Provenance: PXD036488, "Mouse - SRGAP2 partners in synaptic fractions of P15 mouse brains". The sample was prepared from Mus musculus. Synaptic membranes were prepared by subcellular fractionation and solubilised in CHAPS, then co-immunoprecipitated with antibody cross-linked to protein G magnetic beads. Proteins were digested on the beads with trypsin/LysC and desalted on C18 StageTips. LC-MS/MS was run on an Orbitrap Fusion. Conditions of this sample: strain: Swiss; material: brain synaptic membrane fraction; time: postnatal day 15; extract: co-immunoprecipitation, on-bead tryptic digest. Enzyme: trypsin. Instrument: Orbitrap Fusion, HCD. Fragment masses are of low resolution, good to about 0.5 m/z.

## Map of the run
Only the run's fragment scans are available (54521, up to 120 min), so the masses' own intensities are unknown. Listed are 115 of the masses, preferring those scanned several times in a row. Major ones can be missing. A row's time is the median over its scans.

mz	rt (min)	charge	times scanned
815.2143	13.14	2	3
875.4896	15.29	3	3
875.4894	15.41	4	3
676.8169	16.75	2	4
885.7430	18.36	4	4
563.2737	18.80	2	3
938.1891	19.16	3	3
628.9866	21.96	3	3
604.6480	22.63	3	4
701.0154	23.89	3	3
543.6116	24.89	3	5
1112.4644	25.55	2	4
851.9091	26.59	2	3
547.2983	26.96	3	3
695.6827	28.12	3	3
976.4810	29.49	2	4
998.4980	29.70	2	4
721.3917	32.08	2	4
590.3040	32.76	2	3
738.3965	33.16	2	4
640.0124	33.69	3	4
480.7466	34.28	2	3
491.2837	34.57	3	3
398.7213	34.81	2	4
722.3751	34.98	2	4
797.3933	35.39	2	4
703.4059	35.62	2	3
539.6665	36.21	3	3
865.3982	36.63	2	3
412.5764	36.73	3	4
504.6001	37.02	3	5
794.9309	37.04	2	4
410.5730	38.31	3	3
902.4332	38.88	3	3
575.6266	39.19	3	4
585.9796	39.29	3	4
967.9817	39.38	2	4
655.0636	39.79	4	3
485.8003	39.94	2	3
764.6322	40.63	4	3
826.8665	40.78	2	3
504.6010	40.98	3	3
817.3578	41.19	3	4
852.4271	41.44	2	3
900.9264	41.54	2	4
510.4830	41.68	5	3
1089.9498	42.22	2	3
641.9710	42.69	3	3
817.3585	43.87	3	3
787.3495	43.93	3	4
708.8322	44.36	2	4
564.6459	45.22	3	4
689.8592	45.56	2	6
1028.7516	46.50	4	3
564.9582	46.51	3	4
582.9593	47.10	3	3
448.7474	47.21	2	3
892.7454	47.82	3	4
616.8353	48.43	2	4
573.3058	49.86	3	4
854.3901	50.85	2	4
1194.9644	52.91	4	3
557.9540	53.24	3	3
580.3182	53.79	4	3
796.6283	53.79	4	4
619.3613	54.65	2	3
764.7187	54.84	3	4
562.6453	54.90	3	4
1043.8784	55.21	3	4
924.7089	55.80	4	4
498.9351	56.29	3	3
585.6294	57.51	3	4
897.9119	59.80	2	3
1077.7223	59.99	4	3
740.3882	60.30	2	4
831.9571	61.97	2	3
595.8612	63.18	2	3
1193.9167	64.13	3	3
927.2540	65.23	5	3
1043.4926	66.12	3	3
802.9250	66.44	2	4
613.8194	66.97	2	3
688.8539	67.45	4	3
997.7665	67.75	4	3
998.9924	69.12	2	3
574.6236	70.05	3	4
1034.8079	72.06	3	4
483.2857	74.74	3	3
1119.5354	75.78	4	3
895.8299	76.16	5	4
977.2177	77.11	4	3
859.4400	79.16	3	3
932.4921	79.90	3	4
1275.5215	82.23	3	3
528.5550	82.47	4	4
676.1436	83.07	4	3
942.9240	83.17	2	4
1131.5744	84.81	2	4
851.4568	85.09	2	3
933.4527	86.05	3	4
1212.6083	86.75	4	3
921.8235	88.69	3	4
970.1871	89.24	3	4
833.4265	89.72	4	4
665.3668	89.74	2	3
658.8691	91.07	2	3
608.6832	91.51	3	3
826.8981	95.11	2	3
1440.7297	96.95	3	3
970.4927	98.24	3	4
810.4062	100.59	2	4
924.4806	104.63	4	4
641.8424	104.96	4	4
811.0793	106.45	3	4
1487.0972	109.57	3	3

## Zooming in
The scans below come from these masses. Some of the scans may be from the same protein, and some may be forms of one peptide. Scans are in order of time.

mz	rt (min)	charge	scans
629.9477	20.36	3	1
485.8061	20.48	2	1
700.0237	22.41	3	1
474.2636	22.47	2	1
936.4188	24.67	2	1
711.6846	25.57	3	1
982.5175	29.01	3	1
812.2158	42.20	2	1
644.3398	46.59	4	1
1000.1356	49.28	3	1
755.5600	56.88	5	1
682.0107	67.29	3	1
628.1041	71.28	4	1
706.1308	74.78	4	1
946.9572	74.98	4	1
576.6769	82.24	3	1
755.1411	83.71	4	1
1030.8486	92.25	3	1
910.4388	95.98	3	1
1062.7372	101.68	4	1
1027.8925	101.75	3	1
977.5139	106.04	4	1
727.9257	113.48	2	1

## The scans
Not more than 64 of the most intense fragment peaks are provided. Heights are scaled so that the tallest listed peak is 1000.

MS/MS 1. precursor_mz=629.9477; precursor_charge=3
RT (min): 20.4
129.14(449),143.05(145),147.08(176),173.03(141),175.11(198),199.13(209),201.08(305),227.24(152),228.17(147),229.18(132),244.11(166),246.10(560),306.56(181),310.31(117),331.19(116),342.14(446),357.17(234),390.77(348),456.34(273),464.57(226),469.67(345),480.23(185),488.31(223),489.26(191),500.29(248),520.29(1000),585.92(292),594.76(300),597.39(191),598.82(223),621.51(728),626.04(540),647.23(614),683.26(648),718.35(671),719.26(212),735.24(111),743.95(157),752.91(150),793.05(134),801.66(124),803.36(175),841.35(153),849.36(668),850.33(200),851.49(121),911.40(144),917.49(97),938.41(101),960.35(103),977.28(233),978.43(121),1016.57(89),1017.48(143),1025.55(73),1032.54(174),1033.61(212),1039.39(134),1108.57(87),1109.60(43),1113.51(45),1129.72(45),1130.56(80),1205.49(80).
Peak annotations: 175.11 y1 +R, 246.10 y2 +A, 647.23 y6, 718.35 y7 +A, 849.36 y8 +M, 977.28 y9 +Q, 1108.57 y10 +M, 1205.49 y11 +P, 306.56 b4^2, 683.26 b5 +A, 342.14 b5^2, 911.40 b7 +PM, 456.34 b7^2, 1039.39 b8 +Q, 520.29 b8^2, 585.92 b9^2 +M, 621.51 b10^2 +A, 960.35 y9-NH3, 480.23 y9-H2O^2, 390.77 b6^2 or b9^3, 719.26 y7+i, 850.33 y8+i, 978.43 y9+i, 1109.60 y10+i
Call: [Acetyl]-M[Oxidation]RHEAPMQMASAQDAR (firm)
Protein: Ras-related protein Rab-3C (Rab3c, P62823)

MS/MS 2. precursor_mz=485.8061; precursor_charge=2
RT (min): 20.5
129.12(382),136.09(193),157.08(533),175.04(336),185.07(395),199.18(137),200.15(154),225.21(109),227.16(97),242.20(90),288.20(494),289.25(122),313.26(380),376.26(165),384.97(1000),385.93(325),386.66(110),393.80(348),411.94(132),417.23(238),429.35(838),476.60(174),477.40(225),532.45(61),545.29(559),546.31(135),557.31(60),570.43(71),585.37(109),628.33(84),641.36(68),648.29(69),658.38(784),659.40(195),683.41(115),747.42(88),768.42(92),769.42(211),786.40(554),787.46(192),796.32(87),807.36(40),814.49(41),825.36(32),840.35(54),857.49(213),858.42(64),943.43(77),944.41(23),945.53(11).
Peak annotations: 175.04 y1 +R, 288.20 y2 +L, 417.23 y3 +E, 545.29 y4 +K, 658.38 y5 +L, 786.40 y6 +Q, 393.80 y6^2, 857.49 y7 +A, 429.35 y7^2, 185.07 b2 +LA, 313.26 b3 +Q, 683.41 b6 +LKE, 796.32 b7 +L, 641.36 y5-NH3, 769.42 y6-NH3, 840.35 y7-NH3, 157.08 a2 or y1-H2O, 768.42 y6-H2O or a7, 476.60 precursor-H2O^2, 546.31 y4+i, 659.40 y5+i, 787.46 y6+i, 858.42 y7+i
Call: LAQLKELR (firm)
Protein: Protein 4.1 (Epb41, A2AD32)

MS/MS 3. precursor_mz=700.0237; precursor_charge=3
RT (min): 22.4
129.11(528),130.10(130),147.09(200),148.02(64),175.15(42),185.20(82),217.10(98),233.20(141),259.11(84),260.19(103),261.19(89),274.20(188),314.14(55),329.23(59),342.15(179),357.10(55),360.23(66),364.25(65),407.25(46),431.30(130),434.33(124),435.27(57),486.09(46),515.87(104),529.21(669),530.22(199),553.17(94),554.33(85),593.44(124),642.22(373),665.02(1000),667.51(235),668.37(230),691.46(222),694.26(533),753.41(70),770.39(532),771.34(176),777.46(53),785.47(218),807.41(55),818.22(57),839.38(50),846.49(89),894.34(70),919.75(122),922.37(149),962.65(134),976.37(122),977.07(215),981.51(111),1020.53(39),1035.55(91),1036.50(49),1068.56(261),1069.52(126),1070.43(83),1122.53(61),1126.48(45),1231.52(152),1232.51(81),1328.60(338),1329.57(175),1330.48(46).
Peak annotations: 147.09 y1 +K, 260.19 y2 +L, 407.25 y3 +F, 807.41 y6 +DRE, 894.34 y7 +S, 981.51 y8 +S, 1068.56 y9 +S, 1231.52 y10 +Y, 1328.60 y11 +P, 665.02 y11^2, 785.47 y13^2 +IK, 357.10 b3 +RAE, 529.21 b5 +GD, 642.22 b6 +I, 770.39 b7 +K, 434.33 b8^2 +P, 515.87 b9^2 +Y, 431.30 b12^3 +SSS, 846.49 b15^2 +DRE, 919.75 b16^2 +F, 976.37 b17^2 +L, 962.65 y17-H2O^2, 753.41 b7-NH3, 329.23 a3, 839.38 a8, 129.11 a1 or y1-H2O, 694.26 precursor-H2O^3, 530.22 b5+i, 771.34 b7+i, 1069.52 y9+i, 1232.51 y10+i, 1329.57 y11+i
Call: RAEGDIKPYSSSDREFLK (firm)
Protein: Alpha-tubulin N-acetyltransferase 1 (Atat1, Q8K341)

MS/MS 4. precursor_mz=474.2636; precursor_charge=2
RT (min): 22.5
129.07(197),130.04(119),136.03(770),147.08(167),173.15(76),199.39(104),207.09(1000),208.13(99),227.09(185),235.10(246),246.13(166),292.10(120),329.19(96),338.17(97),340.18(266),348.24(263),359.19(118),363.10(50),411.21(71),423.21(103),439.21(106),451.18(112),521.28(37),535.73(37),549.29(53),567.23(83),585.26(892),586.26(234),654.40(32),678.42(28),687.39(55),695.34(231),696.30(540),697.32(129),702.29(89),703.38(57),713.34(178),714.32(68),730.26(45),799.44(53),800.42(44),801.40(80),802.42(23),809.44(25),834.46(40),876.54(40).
Peak annotations: 147.08 y1 +K, 246.13 y2 +V, 359.19 y3 +I, 585.26 y5 +PE, 713.34 y6 +Q, 876.54 y7 +Y, 439.21 y7^2, 235.10 b2 +AY, 363.10 b3 +Q, 702.29 b6 +PEI, 801.40 b7 +V, 129.07 y1-H2O, 567.23 y5-H2O, 695.34 y6-H2O, 696.30 y6-NH3, 348.24 y6-H2O^2, 207.09 a2, 136.03 imm. Y, 586.26 y5+i, 697.32 y6-NH3+i, 714.32 y6+i, 802.42 b7+i
Call: AYQPEIVK (firm)
Protein: Tau-tubulin kinase 2 (Ttbk2, Q3UVR3)

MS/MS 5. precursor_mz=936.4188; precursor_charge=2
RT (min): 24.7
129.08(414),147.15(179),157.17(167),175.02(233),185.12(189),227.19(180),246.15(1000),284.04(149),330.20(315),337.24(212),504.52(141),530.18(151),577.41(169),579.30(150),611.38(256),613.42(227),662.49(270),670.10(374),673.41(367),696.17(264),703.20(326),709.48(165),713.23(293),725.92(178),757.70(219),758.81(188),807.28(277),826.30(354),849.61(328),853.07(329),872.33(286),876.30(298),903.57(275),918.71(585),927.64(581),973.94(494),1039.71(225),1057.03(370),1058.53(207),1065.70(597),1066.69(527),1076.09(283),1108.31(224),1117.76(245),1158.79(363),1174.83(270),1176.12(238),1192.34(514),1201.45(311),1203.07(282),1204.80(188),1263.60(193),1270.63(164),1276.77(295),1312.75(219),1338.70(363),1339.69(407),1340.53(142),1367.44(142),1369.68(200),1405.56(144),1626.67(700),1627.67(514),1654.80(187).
Against scan 1, this peptide measures about 16.00 Da lighter. Recurring here: scan 1's y1 and y2. Moved by the same mass, divided by the ion's charge: scan 1's b10^2 to 613.42.
Peak annotations: 175.02 y1 +R, 246.15 y2 +A, 1276.77 y12, 1405.56 y13 +E, 703.20 y13^2, 330.20 b2 +[Acetyl]-MR, 613.42 b10^2, 1626.67 b14, 157.17 y1-H2O, 579.30 b4-NH3, 849.61 y8 or b15^2, 927.64 precursor-H2O^2, 1627.67 b14+i
Call: [Acetyl]-MRHEAPMQMASAQDAR (firm)
Protein: Ras-related protein Rab-3C (Rab3c, P62823)

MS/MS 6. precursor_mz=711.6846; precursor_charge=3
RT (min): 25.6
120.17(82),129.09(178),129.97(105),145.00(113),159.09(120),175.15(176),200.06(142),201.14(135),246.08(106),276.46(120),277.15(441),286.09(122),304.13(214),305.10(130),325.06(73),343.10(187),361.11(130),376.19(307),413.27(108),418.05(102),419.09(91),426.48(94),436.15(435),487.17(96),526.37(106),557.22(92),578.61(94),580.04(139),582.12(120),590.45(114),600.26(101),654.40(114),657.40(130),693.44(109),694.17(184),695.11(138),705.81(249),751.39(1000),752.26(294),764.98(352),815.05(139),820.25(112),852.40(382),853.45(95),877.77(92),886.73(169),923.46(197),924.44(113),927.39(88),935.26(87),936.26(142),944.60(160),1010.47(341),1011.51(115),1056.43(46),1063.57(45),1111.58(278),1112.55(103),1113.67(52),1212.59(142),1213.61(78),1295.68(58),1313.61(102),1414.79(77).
Peak annotations: 175.15 y1 +R, 413.27 y3 +HT, 526.37 y4 +L, 654.40 y5 +Q, 751.39 y6 +P, 376.19 y6^2, 852.40 y7 +T, 923.46 y8 +A, 1010.47 y9 +S, 1111.58 y10 +T, 1212.59 y11 +T, 1313.61 y12 +T, 657.40 y12^2, 1414.79 y13 +T, 815.05 y15^2 +LT, 944.60 y18^2 +DGS, 145.00 b2 +SG, 246.08 b3 +T, 361.11 b4 +D, 418.05 b5 +G, 820.25 b9, 1295.68 y12-H2O, 343.10 b4-H2O, 487.17 b6-H2O, 600.26 b7-H2O, 705.81 precursor-H2O^3, 752.26 y6+i, 853.45 y7+i, 924.44 y8+i, 1011.51 y9+i, 1112.55 y10+i, 1213.61 y11+i
Call: SGTDGSLTTTTTSATPQLHTR (firm)
Protein: Tau-tubulin kinase 2 (Ttbk2, Q3UVR3)

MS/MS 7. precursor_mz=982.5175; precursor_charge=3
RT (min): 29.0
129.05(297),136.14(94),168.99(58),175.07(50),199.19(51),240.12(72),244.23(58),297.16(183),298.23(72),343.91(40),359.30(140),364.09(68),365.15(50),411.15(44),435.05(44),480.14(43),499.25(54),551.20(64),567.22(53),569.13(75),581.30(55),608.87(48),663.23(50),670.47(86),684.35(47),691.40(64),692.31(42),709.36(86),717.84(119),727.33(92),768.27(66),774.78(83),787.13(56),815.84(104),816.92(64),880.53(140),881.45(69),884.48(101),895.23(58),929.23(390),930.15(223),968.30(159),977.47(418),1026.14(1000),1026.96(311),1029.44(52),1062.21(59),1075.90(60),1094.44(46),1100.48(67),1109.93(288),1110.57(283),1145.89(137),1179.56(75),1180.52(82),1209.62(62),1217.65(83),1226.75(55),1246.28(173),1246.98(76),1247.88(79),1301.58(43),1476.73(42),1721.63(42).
Peak annotations: 1226.75 y10, 880.53 y15^2, 929.23 y16^2 +P, 977.47 y17^2 +P, 1026.14 y18^2 +P, 1109.93 y20^2 +PA, 1145.89 y21^2 +A, 1217.65 y23^2 +GS, 1246.28 y24^2 +G, 569.13 b7, 727.33 b9 +SA, 895.23 b11 +PA, 129.05 y1-H2O, 551.20 b7-H2O, 709.36 b9-H2O, 1180.52 y22-H2O^2 or y22-NH3^2
Call: SAPAQGGSAPAPPPPPTHTVQHEGFLLRK (good)
Protein: Spectrin beta chain (Sptbn4, E9PX29)

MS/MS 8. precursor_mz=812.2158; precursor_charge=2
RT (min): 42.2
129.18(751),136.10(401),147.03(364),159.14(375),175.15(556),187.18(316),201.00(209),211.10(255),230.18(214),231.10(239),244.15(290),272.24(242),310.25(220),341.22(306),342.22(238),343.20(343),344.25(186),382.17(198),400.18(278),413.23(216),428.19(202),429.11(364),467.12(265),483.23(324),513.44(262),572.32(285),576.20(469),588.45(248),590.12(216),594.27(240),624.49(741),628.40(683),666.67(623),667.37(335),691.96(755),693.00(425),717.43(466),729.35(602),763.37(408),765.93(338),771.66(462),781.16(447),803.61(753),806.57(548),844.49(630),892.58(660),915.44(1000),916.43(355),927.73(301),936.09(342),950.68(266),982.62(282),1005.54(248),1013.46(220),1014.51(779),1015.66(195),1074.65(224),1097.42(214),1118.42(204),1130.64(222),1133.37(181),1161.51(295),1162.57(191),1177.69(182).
Peak annotations: nothing assigned
Call: no reliable match

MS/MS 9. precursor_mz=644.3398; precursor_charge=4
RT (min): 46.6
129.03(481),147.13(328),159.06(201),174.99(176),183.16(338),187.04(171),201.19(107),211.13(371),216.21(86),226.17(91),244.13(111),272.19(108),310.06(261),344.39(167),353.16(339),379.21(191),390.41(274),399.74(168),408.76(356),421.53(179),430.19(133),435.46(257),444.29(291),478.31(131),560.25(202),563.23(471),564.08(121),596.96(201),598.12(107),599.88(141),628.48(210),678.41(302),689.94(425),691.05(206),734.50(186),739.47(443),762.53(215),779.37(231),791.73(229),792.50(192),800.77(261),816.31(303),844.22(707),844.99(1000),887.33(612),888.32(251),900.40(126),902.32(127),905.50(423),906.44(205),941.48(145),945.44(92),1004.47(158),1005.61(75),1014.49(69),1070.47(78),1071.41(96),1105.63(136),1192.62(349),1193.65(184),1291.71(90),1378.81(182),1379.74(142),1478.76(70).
Peak annotations: 147.13 y1 +K, 905.50 y8, 1004.47 y9 +V, 1105.63 y10 +T, 1192.62 y11 +S, 596.96 y11^2, 1291.71 y12 +V, 1378.81 y13 +S, 689.94 y13^2, 739.47 y14^2 +V, 844.22 y16^2 +PL, 563.23 y16^3, 762.53 y21^3, 800.77 y22^3 +D, 174.99 b2 +SS, 560.25 b5 +DNR, 816.31 b7 +QQ, 408.76 b7^2, 887.33 b8 +A, 129.03 y1-H2O, 444.29 y4-NH3 or b8^2, 888.32 b8+i, 906.44 y8+i, 1005.61 y9+i, 1193.65 y11+i, 1379.74 y13+i
Call: SSDNRQQAPLVSVSTVSEEVSKVK (firm)
Protein: Brefeldin A-inhibited guanine nucleotide-exchange protein 1 (Arfgef1, G3X9K3)

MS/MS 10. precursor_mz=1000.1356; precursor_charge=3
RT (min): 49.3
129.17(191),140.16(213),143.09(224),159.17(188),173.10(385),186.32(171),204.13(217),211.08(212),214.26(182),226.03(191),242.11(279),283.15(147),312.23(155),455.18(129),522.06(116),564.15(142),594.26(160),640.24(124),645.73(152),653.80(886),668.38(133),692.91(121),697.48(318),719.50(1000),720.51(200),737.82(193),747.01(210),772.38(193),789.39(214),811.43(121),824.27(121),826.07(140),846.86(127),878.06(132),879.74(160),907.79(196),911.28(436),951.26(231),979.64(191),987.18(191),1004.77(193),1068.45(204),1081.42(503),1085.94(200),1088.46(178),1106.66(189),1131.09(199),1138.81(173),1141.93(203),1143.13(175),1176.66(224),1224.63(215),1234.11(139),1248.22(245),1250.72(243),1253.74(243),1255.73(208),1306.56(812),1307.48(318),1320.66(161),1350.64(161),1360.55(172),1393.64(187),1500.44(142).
Peak annotations: 594.26 y6, 824.27 y8 +DD, 911.28 y9 +S, 1081.42 y11 +GI, 1306.56 y13 +PQ, 653.80 y13^2, 1393.64 y14 +S, 697.48 y14^2, 811.43 y16^2 +DI, 242.11 b2 +QL, 455.18 b4 +VN, 747.01 b13^2, 846.86 b15^2 +IS, 1088.46 b20^2, 1320.66 y25-H2O^2, 1307.48 y13+i
Call: QLVNNKDTTSFEDISPQGISDDSSTGSR (good)
Protein: Girdin (Ccdc88a, Q5SNZ0)

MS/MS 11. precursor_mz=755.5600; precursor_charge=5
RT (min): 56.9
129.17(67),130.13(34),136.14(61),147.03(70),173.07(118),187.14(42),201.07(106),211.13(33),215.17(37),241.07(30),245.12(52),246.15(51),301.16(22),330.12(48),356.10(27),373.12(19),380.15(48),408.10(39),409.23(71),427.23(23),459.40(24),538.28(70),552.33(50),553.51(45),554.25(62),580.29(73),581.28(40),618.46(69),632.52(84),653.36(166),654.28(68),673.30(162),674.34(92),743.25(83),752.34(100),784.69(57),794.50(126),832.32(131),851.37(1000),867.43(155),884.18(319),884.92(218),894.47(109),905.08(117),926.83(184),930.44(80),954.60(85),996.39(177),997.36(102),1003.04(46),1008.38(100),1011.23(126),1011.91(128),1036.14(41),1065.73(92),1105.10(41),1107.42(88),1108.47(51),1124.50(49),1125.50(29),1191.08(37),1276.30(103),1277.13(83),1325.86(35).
Peak annotations: 147.03 y1 +K, 409.23 y3 +YV, 538.28 y4 +E, 653.36 y5 +D, 752.34 y6 +V, 867.43 y7 +D, 996.39 y8 +E, 1124.50 y9 +Q, 1011.23 y26^3, 1065.73 y27^3 +Y, 201.07 b2 +AE, 330.12 b3 +E, 580.29 b5 +LH, 743.25 b6 +Y, 1191.08 b20^2, 794.50 b20^3, 832.32 b21^3 +L, 1276.30 b22^2 +G, 851.37 b22^3, 1325.86 b23^2 +V, 884.18 b23^3, 926.83 b24^3 +Q, 129.17 y1-H2O, 1107.42 y9-NH3, 173.07 a2, 1008.38 b26^3 or b9-NH3, 136.14 imm. Y, 654.28 y5+i, 997.36 y8+i, 1108.47 y9-NH3+i
Call: AEELHYPQGEHRADYDREALLGVQEDVDEYVK (firm)
Protein: Reticulocalbin-2 (Rcn2, Q8BP92)

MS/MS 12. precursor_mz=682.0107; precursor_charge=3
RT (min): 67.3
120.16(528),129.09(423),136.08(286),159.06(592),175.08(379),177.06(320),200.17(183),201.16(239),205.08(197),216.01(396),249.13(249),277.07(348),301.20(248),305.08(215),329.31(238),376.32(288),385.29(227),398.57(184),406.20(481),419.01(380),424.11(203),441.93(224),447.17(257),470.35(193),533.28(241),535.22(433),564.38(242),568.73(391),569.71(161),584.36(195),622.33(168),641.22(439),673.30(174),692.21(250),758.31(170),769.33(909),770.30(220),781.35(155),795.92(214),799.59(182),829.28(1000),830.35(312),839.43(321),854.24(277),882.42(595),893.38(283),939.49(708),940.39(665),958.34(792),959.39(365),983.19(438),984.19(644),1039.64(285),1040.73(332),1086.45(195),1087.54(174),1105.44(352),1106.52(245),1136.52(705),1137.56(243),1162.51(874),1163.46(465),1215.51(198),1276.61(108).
Peak annotations: 305.08 y3 +SAK, 406.20 y4 +T, 535.22 y5 +E, 829.28 y7 +FF, 958.34 y8 +E, 1105.44 y9 +F, 1162.51 y10 +G, 641.22 b6, 769.33 b7 +Q, 385.29 b7^2, 882.42 b8 +L, 441.93 b8^2, 939.49 b9 +G, 470.35 b9^2, 1086.45 b10 +F, 1215.51 b11 +E, 129.09 y1-H2O, 200.17 y2-H2O, 201.16 y2-NH3, 673.30 b12-NH3^2 or b12-H2O^2, 758.31 y13-NH3^2 or y13-H2O^2, 120.16 imm. F, 770.30 b7+i, 830.35 y7+i, 959.39 y8+i, 1106.52 y9+i, 1163.46 y10+i
Call: GQRLGEQLGFEFFETSAK (firm)
Protein: Ras-related protein Rab-3C (Rab3c, P62823)

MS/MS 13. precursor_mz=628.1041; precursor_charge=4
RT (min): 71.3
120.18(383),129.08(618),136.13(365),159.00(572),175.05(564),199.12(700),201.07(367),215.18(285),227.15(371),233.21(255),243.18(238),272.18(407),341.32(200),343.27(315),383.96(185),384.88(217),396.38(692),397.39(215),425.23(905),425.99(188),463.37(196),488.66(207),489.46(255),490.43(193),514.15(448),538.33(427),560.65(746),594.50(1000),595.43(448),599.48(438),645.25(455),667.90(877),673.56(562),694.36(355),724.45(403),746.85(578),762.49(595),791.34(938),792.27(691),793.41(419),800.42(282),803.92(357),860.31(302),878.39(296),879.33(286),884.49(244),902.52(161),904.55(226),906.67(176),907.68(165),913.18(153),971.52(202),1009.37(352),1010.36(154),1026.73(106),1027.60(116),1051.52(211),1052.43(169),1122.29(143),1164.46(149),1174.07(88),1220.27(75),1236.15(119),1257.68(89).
Peak annotations: 175.05 y1 +R, 694.36 y5, 791.34 y6 +P, 396.38 y6^2, 904.55 y7 +L, 1051.52 y8 +F, 1164.46 y9 +L, 746.85 y19^3, 159.00 b2 +SA, 272.18 b3 +L, 383.96 b8^2, 673.56 b13^2, 803.92 b15^2 +LF, 860.31 b16^2 +L, 1026.73 y17-H2O^2, 878.39 b9-NH3, 120.18 imm. F, 136.13 imm. Y, 1052.43 y8+i
Call: SALPALGREHLEALFLPYDLKR (good)
Protein: RNA cytidine acetyltransferase (Nat10, Q8K224)

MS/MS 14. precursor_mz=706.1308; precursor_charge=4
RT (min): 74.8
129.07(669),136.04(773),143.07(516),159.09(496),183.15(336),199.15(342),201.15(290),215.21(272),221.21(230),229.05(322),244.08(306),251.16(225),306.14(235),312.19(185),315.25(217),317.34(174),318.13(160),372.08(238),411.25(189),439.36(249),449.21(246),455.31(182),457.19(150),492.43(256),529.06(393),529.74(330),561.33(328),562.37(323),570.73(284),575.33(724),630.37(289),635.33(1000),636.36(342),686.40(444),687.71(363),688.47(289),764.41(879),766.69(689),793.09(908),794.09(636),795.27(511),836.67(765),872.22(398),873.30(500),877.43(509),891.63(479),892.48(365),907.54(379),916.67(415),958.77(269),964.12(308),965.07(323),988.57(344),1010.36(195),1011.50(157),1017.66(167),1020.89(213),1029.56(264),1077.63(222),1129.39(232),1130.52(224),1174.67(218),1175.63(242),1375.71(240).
Peak annotations: 449.21 y4, 635.33 y6 +SV, 764.41 y7 +E, 877.43 y8 +L, 439.36 y8^2, 1077.63 y10 +SI, 1017.66 y18^2, 229.05 b2 +NN, 1375.71 b12, 873.30 b15^2 +KQI, 916.67 b16^2 +S, 1029.56 b18^2 +IL, 129.07 y1-H2O, 201.15 a2, 636.36 y6+i
Call: NNPVHLITEEDLKQISILESVNTSK (good)
Protein: E3 UFM1-protein ligase 1 (Ufl1, Q8CCJ3)

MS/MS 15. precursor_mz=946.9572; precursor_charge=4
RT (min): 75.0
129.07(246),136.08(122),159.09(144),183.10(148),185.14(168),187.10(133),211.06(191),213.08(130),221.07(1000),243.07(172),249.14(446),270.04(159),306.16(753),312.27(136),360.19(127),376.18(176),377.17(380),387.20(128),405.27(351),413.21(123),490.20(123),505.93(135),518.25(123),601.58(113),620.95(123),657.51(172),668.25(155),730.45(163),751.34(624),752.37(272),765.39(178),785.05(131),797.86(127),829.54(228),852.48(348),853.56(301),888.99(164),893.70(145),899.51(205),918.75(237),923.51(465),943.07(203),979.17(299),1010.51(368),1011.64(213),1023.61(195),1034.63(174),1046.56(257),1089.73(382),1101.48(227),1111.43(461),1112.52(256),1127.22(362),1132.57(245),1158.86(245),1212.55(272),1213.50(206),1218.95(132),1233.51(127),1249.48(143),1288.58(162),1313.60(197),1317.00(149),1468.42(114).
Peak annotations: 413.21 y3 +HTR, 751.34 y6 +PQL, 376.18 y6^2, 852.48 y7 +T, 923.51 y8 +A, 1010.51 y9 +S, 505.93 y9^2, 1111.43 y10 +T, 1212.55 y11 +T, 1313.60 y12 +T, 657.51 y12^2, 1023.61 y20^2, 1288.58 y24^2, 1468.42 y27^2 +PFD, 979.17 y27^3, 1046.56 y29^3 +SD, 1089.73 y30^3 +E, 1127.22 y31^3 +I, 249.14 b2 +TF, 306.16 b3 +G, 405.27 b4 +V, 518.25 b5 +I, 387.20 b4-H2O, 221.07 a2, 377.17 a4, 159.09 imm. W, 752.37 y6+i, 1011.64 y9+i, 1112.52 y10+i, 1213.50 y11+i
Call: TFGVIESDPFDWEKSGTDGSLTTTTTSATPQLHTR via the M+1 peak (firm)
Protein: Tau-tubulin kinase 2 (Ttbk2, Q3UVR3)

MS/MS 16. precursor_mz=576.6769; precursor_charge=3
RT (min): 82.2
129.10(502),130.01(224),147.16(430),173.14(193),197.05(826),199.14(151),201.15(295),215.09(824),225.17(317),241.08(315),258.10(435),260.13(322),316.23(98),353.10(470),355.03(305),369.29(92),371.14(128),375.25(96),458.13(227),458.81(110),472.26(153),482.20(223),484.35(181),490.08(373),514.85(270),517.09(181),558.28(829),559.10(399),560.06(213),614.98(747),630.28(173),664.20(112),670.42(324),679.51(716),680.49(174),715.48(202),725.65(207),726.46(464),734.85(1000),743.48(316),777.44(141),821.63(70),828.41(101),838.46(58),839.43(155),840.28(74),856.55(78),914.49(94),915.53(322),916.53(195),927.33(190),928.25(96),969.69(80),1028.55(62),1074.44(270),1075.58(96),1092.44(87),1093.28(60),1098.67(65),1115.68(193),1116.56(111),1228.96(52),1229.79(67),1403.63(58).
Peak annotations: 147.16 y1 +K, 260.13 y2 +L, 472.26 y4 +LV, 715.48 y6 +KD, 828.41 y7 +I, 915.53 y8 +S, 458.13 y8^2, 1028.55 y9 +L, 514.85 y9^2, 1115.68 y10 +S, 558.28 y10^2, 1228.96 y11 +L, 614.98 y11^2, 679.51 y12^2 +E, 743.48 y13^2 +Q, 371.14 b3 +ELQ, 734.85 b13^2, 129.10 y1-H2O, 1098.67 y10-NH3, 225.17 b2-H2O, 353.10 b3-H2O, 482.20 b4-H2O, 215.09 a2, 916.53 y8+i, 1116.56 y10+i
Call: ELQELSLSIKDLVLK (firm)
Protein: E3 UFM1-protein ligase 1 (Ufl1, Q8CCJ3)

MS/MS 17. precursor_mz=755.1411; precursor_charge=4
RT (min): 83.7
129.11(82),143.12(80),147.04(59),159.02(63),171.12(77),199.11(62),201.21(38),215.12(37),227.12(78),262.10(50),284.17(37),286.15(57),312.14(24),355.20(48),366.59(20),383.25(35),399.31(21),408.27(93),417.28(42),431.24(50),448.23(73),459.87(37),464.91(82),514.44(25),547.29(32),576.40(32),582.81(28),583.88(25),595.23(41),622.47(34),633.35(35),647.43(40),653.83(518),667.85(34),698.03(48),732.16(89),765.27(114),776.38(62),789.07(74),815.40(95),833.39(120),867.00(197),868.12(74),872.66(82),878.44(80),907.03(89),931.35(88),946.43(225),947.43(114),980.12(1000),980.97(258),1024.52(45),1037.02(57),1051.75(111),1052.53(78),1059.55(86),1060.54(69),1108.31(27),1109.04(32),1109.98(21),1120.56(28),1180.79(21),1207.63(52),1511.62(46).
Peak annotations: 147.04 y1 +K, 262.10 y2 +D, 448.23 y3 +W, 547.29 y4 +V, 878.44 y7 +MTV, 789.07 y13^2, 867.00 y15^2 +GV, 931.35 y16^2 +E, 980.12 y17^2 +P, 653.83 y17^3, 1037.02 y18^2 +I, 171.12 b2 +AV, 833.39 b8, 417.28 b8^2, 946.43 b9 +L, 1059.55 b10 +I, 129.11 y1-H2O, 815.40 b8-H2O, 408.27 b8-H2O^2, 464.91 b9-H2O^2, 143.12 a2, 732.16 y12^2 or b7, 159.02 imm. W, 947.43 b9+i, 1060.54 b10+i
Call: AVGKDNFTLIPEGVNGIEERMTVVWDK (firm)
Protein: Dihydropyrimidinase-related protein 1 (Crmp1, P97427)

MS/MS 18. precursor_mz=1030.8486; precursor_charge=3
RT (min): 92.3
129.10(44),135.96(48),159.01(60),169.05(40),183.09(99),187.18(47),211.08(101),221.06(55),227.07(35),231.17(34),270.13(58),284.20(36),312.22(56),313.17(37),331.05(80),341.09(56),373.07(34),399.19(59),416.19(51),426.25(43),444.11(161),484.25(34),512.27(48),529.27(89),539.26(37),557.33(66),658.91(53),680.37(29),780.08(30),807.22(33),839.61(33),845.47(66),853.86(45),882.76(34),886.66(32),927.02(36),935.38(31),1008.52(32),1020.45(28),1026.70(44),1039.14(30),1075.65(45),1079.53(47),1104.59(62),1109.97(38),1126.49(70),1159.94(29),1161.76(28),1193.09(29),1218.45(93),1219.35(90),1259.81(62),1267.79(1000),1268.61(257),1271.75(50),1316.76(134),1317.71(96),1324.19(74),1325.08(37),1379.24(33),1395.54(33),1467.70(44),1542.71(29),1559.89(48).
Peak annotations: 373.07 y3 +VVR, 187.18 y3^2, 529.27 y4 +R, 1104.59 y11, 1316.76 y13 +PD, 658.91 y13^2, 853.86 y16^2 +FQD, 1075.65 y20^2, 1267.79 y23^2 +PWT, 1324.19 y24^2 +I, 331.05 b4, 444.11 b5 +L, 557.33 b6 +I, 512.27 y4-NH3, 1542.71 y15-NH3, 539.26 b6-H2O, 416.19 a5, 1317.71 y13+i
Call: ASGDLIPWTVSEQFQDPDFGGLSGGRVVR (good)
Protein: RNA cytidine acetyltransferase (Nat10, Q8K224)

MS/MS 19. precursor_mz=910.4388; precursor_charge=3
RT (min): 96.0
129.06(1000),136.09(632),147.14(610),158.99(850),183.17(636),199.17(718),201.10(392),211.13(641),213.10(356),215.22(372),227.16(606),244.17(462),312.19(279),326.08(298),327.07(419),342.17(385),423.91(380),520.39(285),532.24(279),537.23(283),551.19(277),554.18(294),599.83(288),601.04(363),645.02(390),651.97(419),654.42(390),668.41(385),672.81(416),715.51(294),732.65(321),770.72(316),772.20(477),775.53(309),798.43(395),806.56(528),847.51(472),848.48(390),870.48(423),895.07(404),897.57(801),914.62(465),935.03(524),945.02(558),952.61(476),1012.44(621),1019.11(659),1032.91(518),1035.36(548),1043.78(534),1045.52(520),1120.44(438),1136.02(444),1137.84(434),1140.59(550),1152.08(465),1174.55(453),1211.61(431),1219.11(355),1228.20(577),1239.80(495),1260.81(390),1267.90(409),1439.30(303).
Peak annotations: nothing assigned
Call: no peptide assigned

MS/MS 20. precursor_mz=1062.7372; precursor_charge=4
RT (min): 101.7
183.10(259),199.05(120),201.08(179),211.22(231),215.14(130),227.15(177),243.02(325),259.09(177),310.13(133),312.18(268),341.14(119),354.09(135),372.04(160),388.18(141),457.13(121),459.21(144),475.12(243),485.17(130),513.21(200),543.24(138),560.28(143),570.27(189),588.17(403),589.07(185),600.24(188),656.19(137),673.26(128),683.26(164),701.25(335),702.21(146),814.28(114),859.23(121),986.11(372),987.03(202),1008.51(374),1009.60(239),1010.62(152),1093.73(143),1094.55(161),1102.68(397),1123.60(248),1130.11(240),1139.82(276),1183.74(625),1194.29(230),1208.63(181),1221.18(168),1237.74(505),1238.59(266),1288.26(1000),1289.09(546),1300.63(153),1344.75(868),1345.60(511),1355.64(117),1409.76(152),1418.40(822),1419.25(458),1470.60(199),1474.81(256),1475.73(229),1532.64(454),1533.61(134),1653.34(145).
Peak annotations: 513.21 y4, 1093.73 y17^2, 1194.29 y19^2 +EA, 1237.74 y20^2 +S, 1288.26 y21^2 +T, 859.23 y21^3, 1344.75 y22^2 +L, 1418.40 y23^2 +F, 1474.81 y24^2 +L, 1532.64 y25^2 +D, 1653.34 y27^2 +NQ, 1102.68 y27^3, 201.08 b2 +LS, 459.21 b4 +EE, 588.17 b5 +E, 701.25 b6 +I, 814.28 b7 +L, 1300.63 b11, 183.10 b2-H2O, 312.18 b3-H2O, 570.27 b5-H2O, 683.26 b6-H2O, 560.28 a5, 673.26 a6, 986.11 y15^2 or y7, 1221.18 b21^2 or y30^3, 589.07 b5+i, 702.21 b6+i
Call: LSEEEILENQDLFLTSEATDYGRQLHDDYFYHDEL (good)
Protein: Reticulocalbin-2 (Rcn2, Q8BP92)

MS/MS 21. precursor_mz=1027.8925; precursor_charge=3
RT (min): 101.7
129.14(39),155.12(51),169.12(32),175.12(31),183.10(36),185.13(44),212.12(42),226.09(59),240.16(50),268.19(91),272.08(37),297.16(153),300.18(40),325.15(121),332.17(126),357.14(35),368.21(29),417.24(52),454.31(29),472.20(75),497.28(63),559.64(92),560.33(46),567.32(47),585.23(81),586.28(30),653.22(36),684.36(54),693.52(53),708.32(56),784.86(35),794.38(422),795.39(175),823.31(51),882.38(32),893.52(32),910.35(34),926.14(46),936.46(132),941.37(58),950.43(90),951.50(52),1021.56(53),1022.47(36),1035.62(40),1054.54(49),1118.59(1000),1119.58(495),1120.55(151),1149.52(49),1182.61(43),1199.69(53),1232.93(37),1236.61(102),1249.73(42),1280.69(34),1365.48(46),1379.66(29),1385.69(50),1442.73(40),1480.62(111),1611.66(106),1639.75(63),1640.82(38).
Peak annotations: 175.12 y1 +R, 272.08 y2 +P, 497.28 y4 +PQ, 794.38 y7 +PSL, 893.52 y8 +V, 1021.56 y10 +AG, 1118.59 y11 +P, 559.64 y11^2, 1385.69 y14 +PGI, 693.52 y14^2, 1442.73 y15 +G, 1199.69 y23^2, 357.14 b4, 472.20 b5 +D, 585.23 b6 +I, 684.36 b7 +V, 941.37 b9 +EQ, 1054.54 b10 +L, 1182.61 b11 +Q, 784.86 b14^2 +EKE, 1639.75 b15 +A, 926.14 b18^2 +GPG, 1236.61 b25^2, 155.12 b2-H2O, 268.19 b3-H2O, 567.32 b6-H2O, 950.43 y9 or y19^2, 586.28 b6+i, 1022.47 y10+i, 1119.58 y11+i, 1640.82 b15+i
Call: ATLADIVEQLQEKEAGPGIPAGVPSLPQPR (firm)
Protein: Spectrin beta chain (Sptbn4, E9PX29)

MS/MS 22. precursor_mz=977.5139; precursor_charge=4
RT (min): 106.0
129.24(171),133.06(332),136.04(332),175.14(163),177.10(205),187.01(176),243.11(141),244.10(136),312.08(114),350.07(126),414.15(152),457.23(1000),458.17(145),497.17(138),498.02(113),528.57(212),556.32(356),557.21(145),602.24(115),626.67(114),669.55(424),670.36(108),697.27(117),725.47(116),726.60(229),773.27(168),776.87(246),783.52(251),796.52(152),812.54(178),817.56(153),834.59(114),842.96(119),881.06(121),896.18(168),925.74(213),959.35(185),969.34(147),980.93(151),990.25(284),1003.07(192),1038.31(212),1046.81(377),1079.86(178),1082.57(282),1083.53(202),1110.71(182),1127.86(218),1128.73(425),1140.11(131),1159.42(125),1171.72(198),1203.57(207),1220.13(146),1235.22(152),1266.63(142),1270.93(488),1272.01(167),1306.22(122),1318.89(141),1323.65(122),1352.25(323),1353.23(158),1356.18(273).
Peak annotations: 457.23 y5, 556.32 y6 +V, 669.55 y7 +I, 1082.57 y11, 1323.65 y13 +QI, 726.60 y14^2 +K, 925.74 y18^2, 990.25 y19^2 +E, 1046.81 y20^2 +L, 1235.22 y23^2 +DVY, 1270.93 y24^2 +A, 1352.25 y25^2 +Y, 497.17 b5, 969.34 b9, 1203.57 b11 +SF, 602.24 b11^2, 776.87 b14^2 +YAD, 1171.72 b21^2, 1356.18 b24^2 +IKQ, 243.11 a3, 136.04 imm. Y, 458.17 y5+i, 557.21 y6+i, 670.36 y7+i, 1083.53 y11+i
Call: GGRIINDDQSFYADVYLEDGLIKQIGENLIVPGGVK via the M+1 peak (firm)
Protein: Dihydropyrimidinase-related protein 1 (Crmp1, P97427)

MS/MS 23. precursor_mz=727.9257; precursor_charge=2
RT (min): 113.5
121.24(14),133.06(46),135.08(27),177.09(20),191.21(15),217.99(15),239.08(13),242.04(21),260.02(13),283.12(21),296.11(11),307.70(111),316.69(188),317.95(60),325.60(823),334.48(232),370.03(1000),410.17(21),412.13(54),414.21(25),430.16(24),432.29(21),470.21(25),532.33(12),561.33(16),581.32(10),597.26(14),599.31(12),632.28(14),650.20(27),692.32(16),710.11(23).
Peak annotations: nothing assigned
Call: not identified

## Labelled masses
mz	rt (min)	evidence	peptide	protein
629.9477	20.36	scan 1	[Acetyl]-M[Oxidation]RHEAPMQMASAQDAR	Rab3c
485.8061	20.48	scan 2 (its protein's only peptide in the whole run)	LAQLKELR	Epb41 (rests on one peptide)
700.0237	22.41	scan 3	RAEGDIKPYSSSDREFLK	Atat1
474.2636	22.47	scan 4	AYQPEIVK	Ttbk2
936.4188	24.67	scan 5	[Acetyl]-MRHEAPMQMASAQDAR	Rab3c
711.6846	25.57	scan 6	SGTDGSLTTTTTSATPQLHTR	Ttbk2
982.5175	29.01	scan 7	SAPAQGGSAPAPPPPPTHTVQHEGFLLRK	Sptbn4
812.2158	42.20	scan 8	unknown	-
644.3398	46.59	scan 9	SSDNRQQAPLVSVSTVSEEVSKVK	Arfgef1
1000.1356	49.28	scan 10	QLVNNKDTTSFEDISPQGISDDSSTGSR	Ccdc88a
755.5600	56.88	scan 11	AEELHYPQGEHRADYDREALLGVQEDVDEYVK	Rcn2
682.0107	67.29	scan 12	GQRLGEQLGFEFFETSAK	Rab3c
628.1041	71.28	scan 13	SALPALGREHLEALFLPYDLKR	Nat10
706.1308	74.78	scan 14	NNPVHLITEEDLKQISILESVNTSK	Ufl1
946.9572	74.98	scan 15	TFGVIESDPFDWEKSGTDGSLTTTTTSATPQLHTR via the M+1 peak	Ttbk2
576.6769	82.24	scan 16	ELQELSLSIKDLVLK	Ufl1
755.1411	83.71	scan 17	AVGKDNFTLIPEGVNGIEERMTVVWDK	Crmp1
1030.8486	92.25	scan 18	ASGDLIPWTVSEQFQDPDFGGLSGGRVVR	Nat10
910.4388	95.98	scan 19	unknown	-
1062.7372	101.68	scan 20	LSEEEILENQDLFLTSEATDYGRQLHDDYFYHDEL	Rcn2
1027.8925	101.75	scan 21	ATLADIVEQLQEKEAGPGIPAGVPSLPQPR	Sptbn4
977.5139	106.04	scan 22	GGRIINDDQSFYADVYLEDGLIKQIGENLIVPGGVK via the M+1 peak	Crmp1
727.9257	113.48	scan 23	unknown	-

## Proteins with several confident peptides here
- Scans 1, 5 and 12: 2 peptides of Ras-related protein Rab-3C (Rab3c, P62823). These scans cover residues 1-16 and 158-175 of its 227 residues.
- Scans 4, 6 and 15: 3 peptides of Tau-tubulin kinase 2 (Ttbk2, Q3UVR3). These scans cover residues 286-320 and 972-979 of its 1243 residues.
- Scans 7 and 21: 2 peptides of Spectrin beta chain (Sptbn4, E9PX29). These scans cover residues 2317-2346 and 2397-2425 of its 2561 residues.
- Scans 11 and 20: 2 peptides of Reticulocalbin-2 (Rcn2, Q8BP92). These scans cover residues 28-59 and 286-320 of its 320 residues.
- Scans 13 and 18: 2 peptides of RNA cytidine acetyltransferase (Nat10, Q8K224). These scans cover residues 600-628 and 803-824 of its 1024 residues.
- Scans 14 and 16: 2 peptides of E3 UFM1-protein ligase 1 (Ufl1, Q8CCJ3). These scans cover residues 390-414 and 770-784 of its 793 residues.
- Scans 17 and 22: 2 peptides of Dihydropyrimidinase-related protein 1 (Crmp1, P97427). These scans cover residues 21-56 and 342-368 of its 572 residues.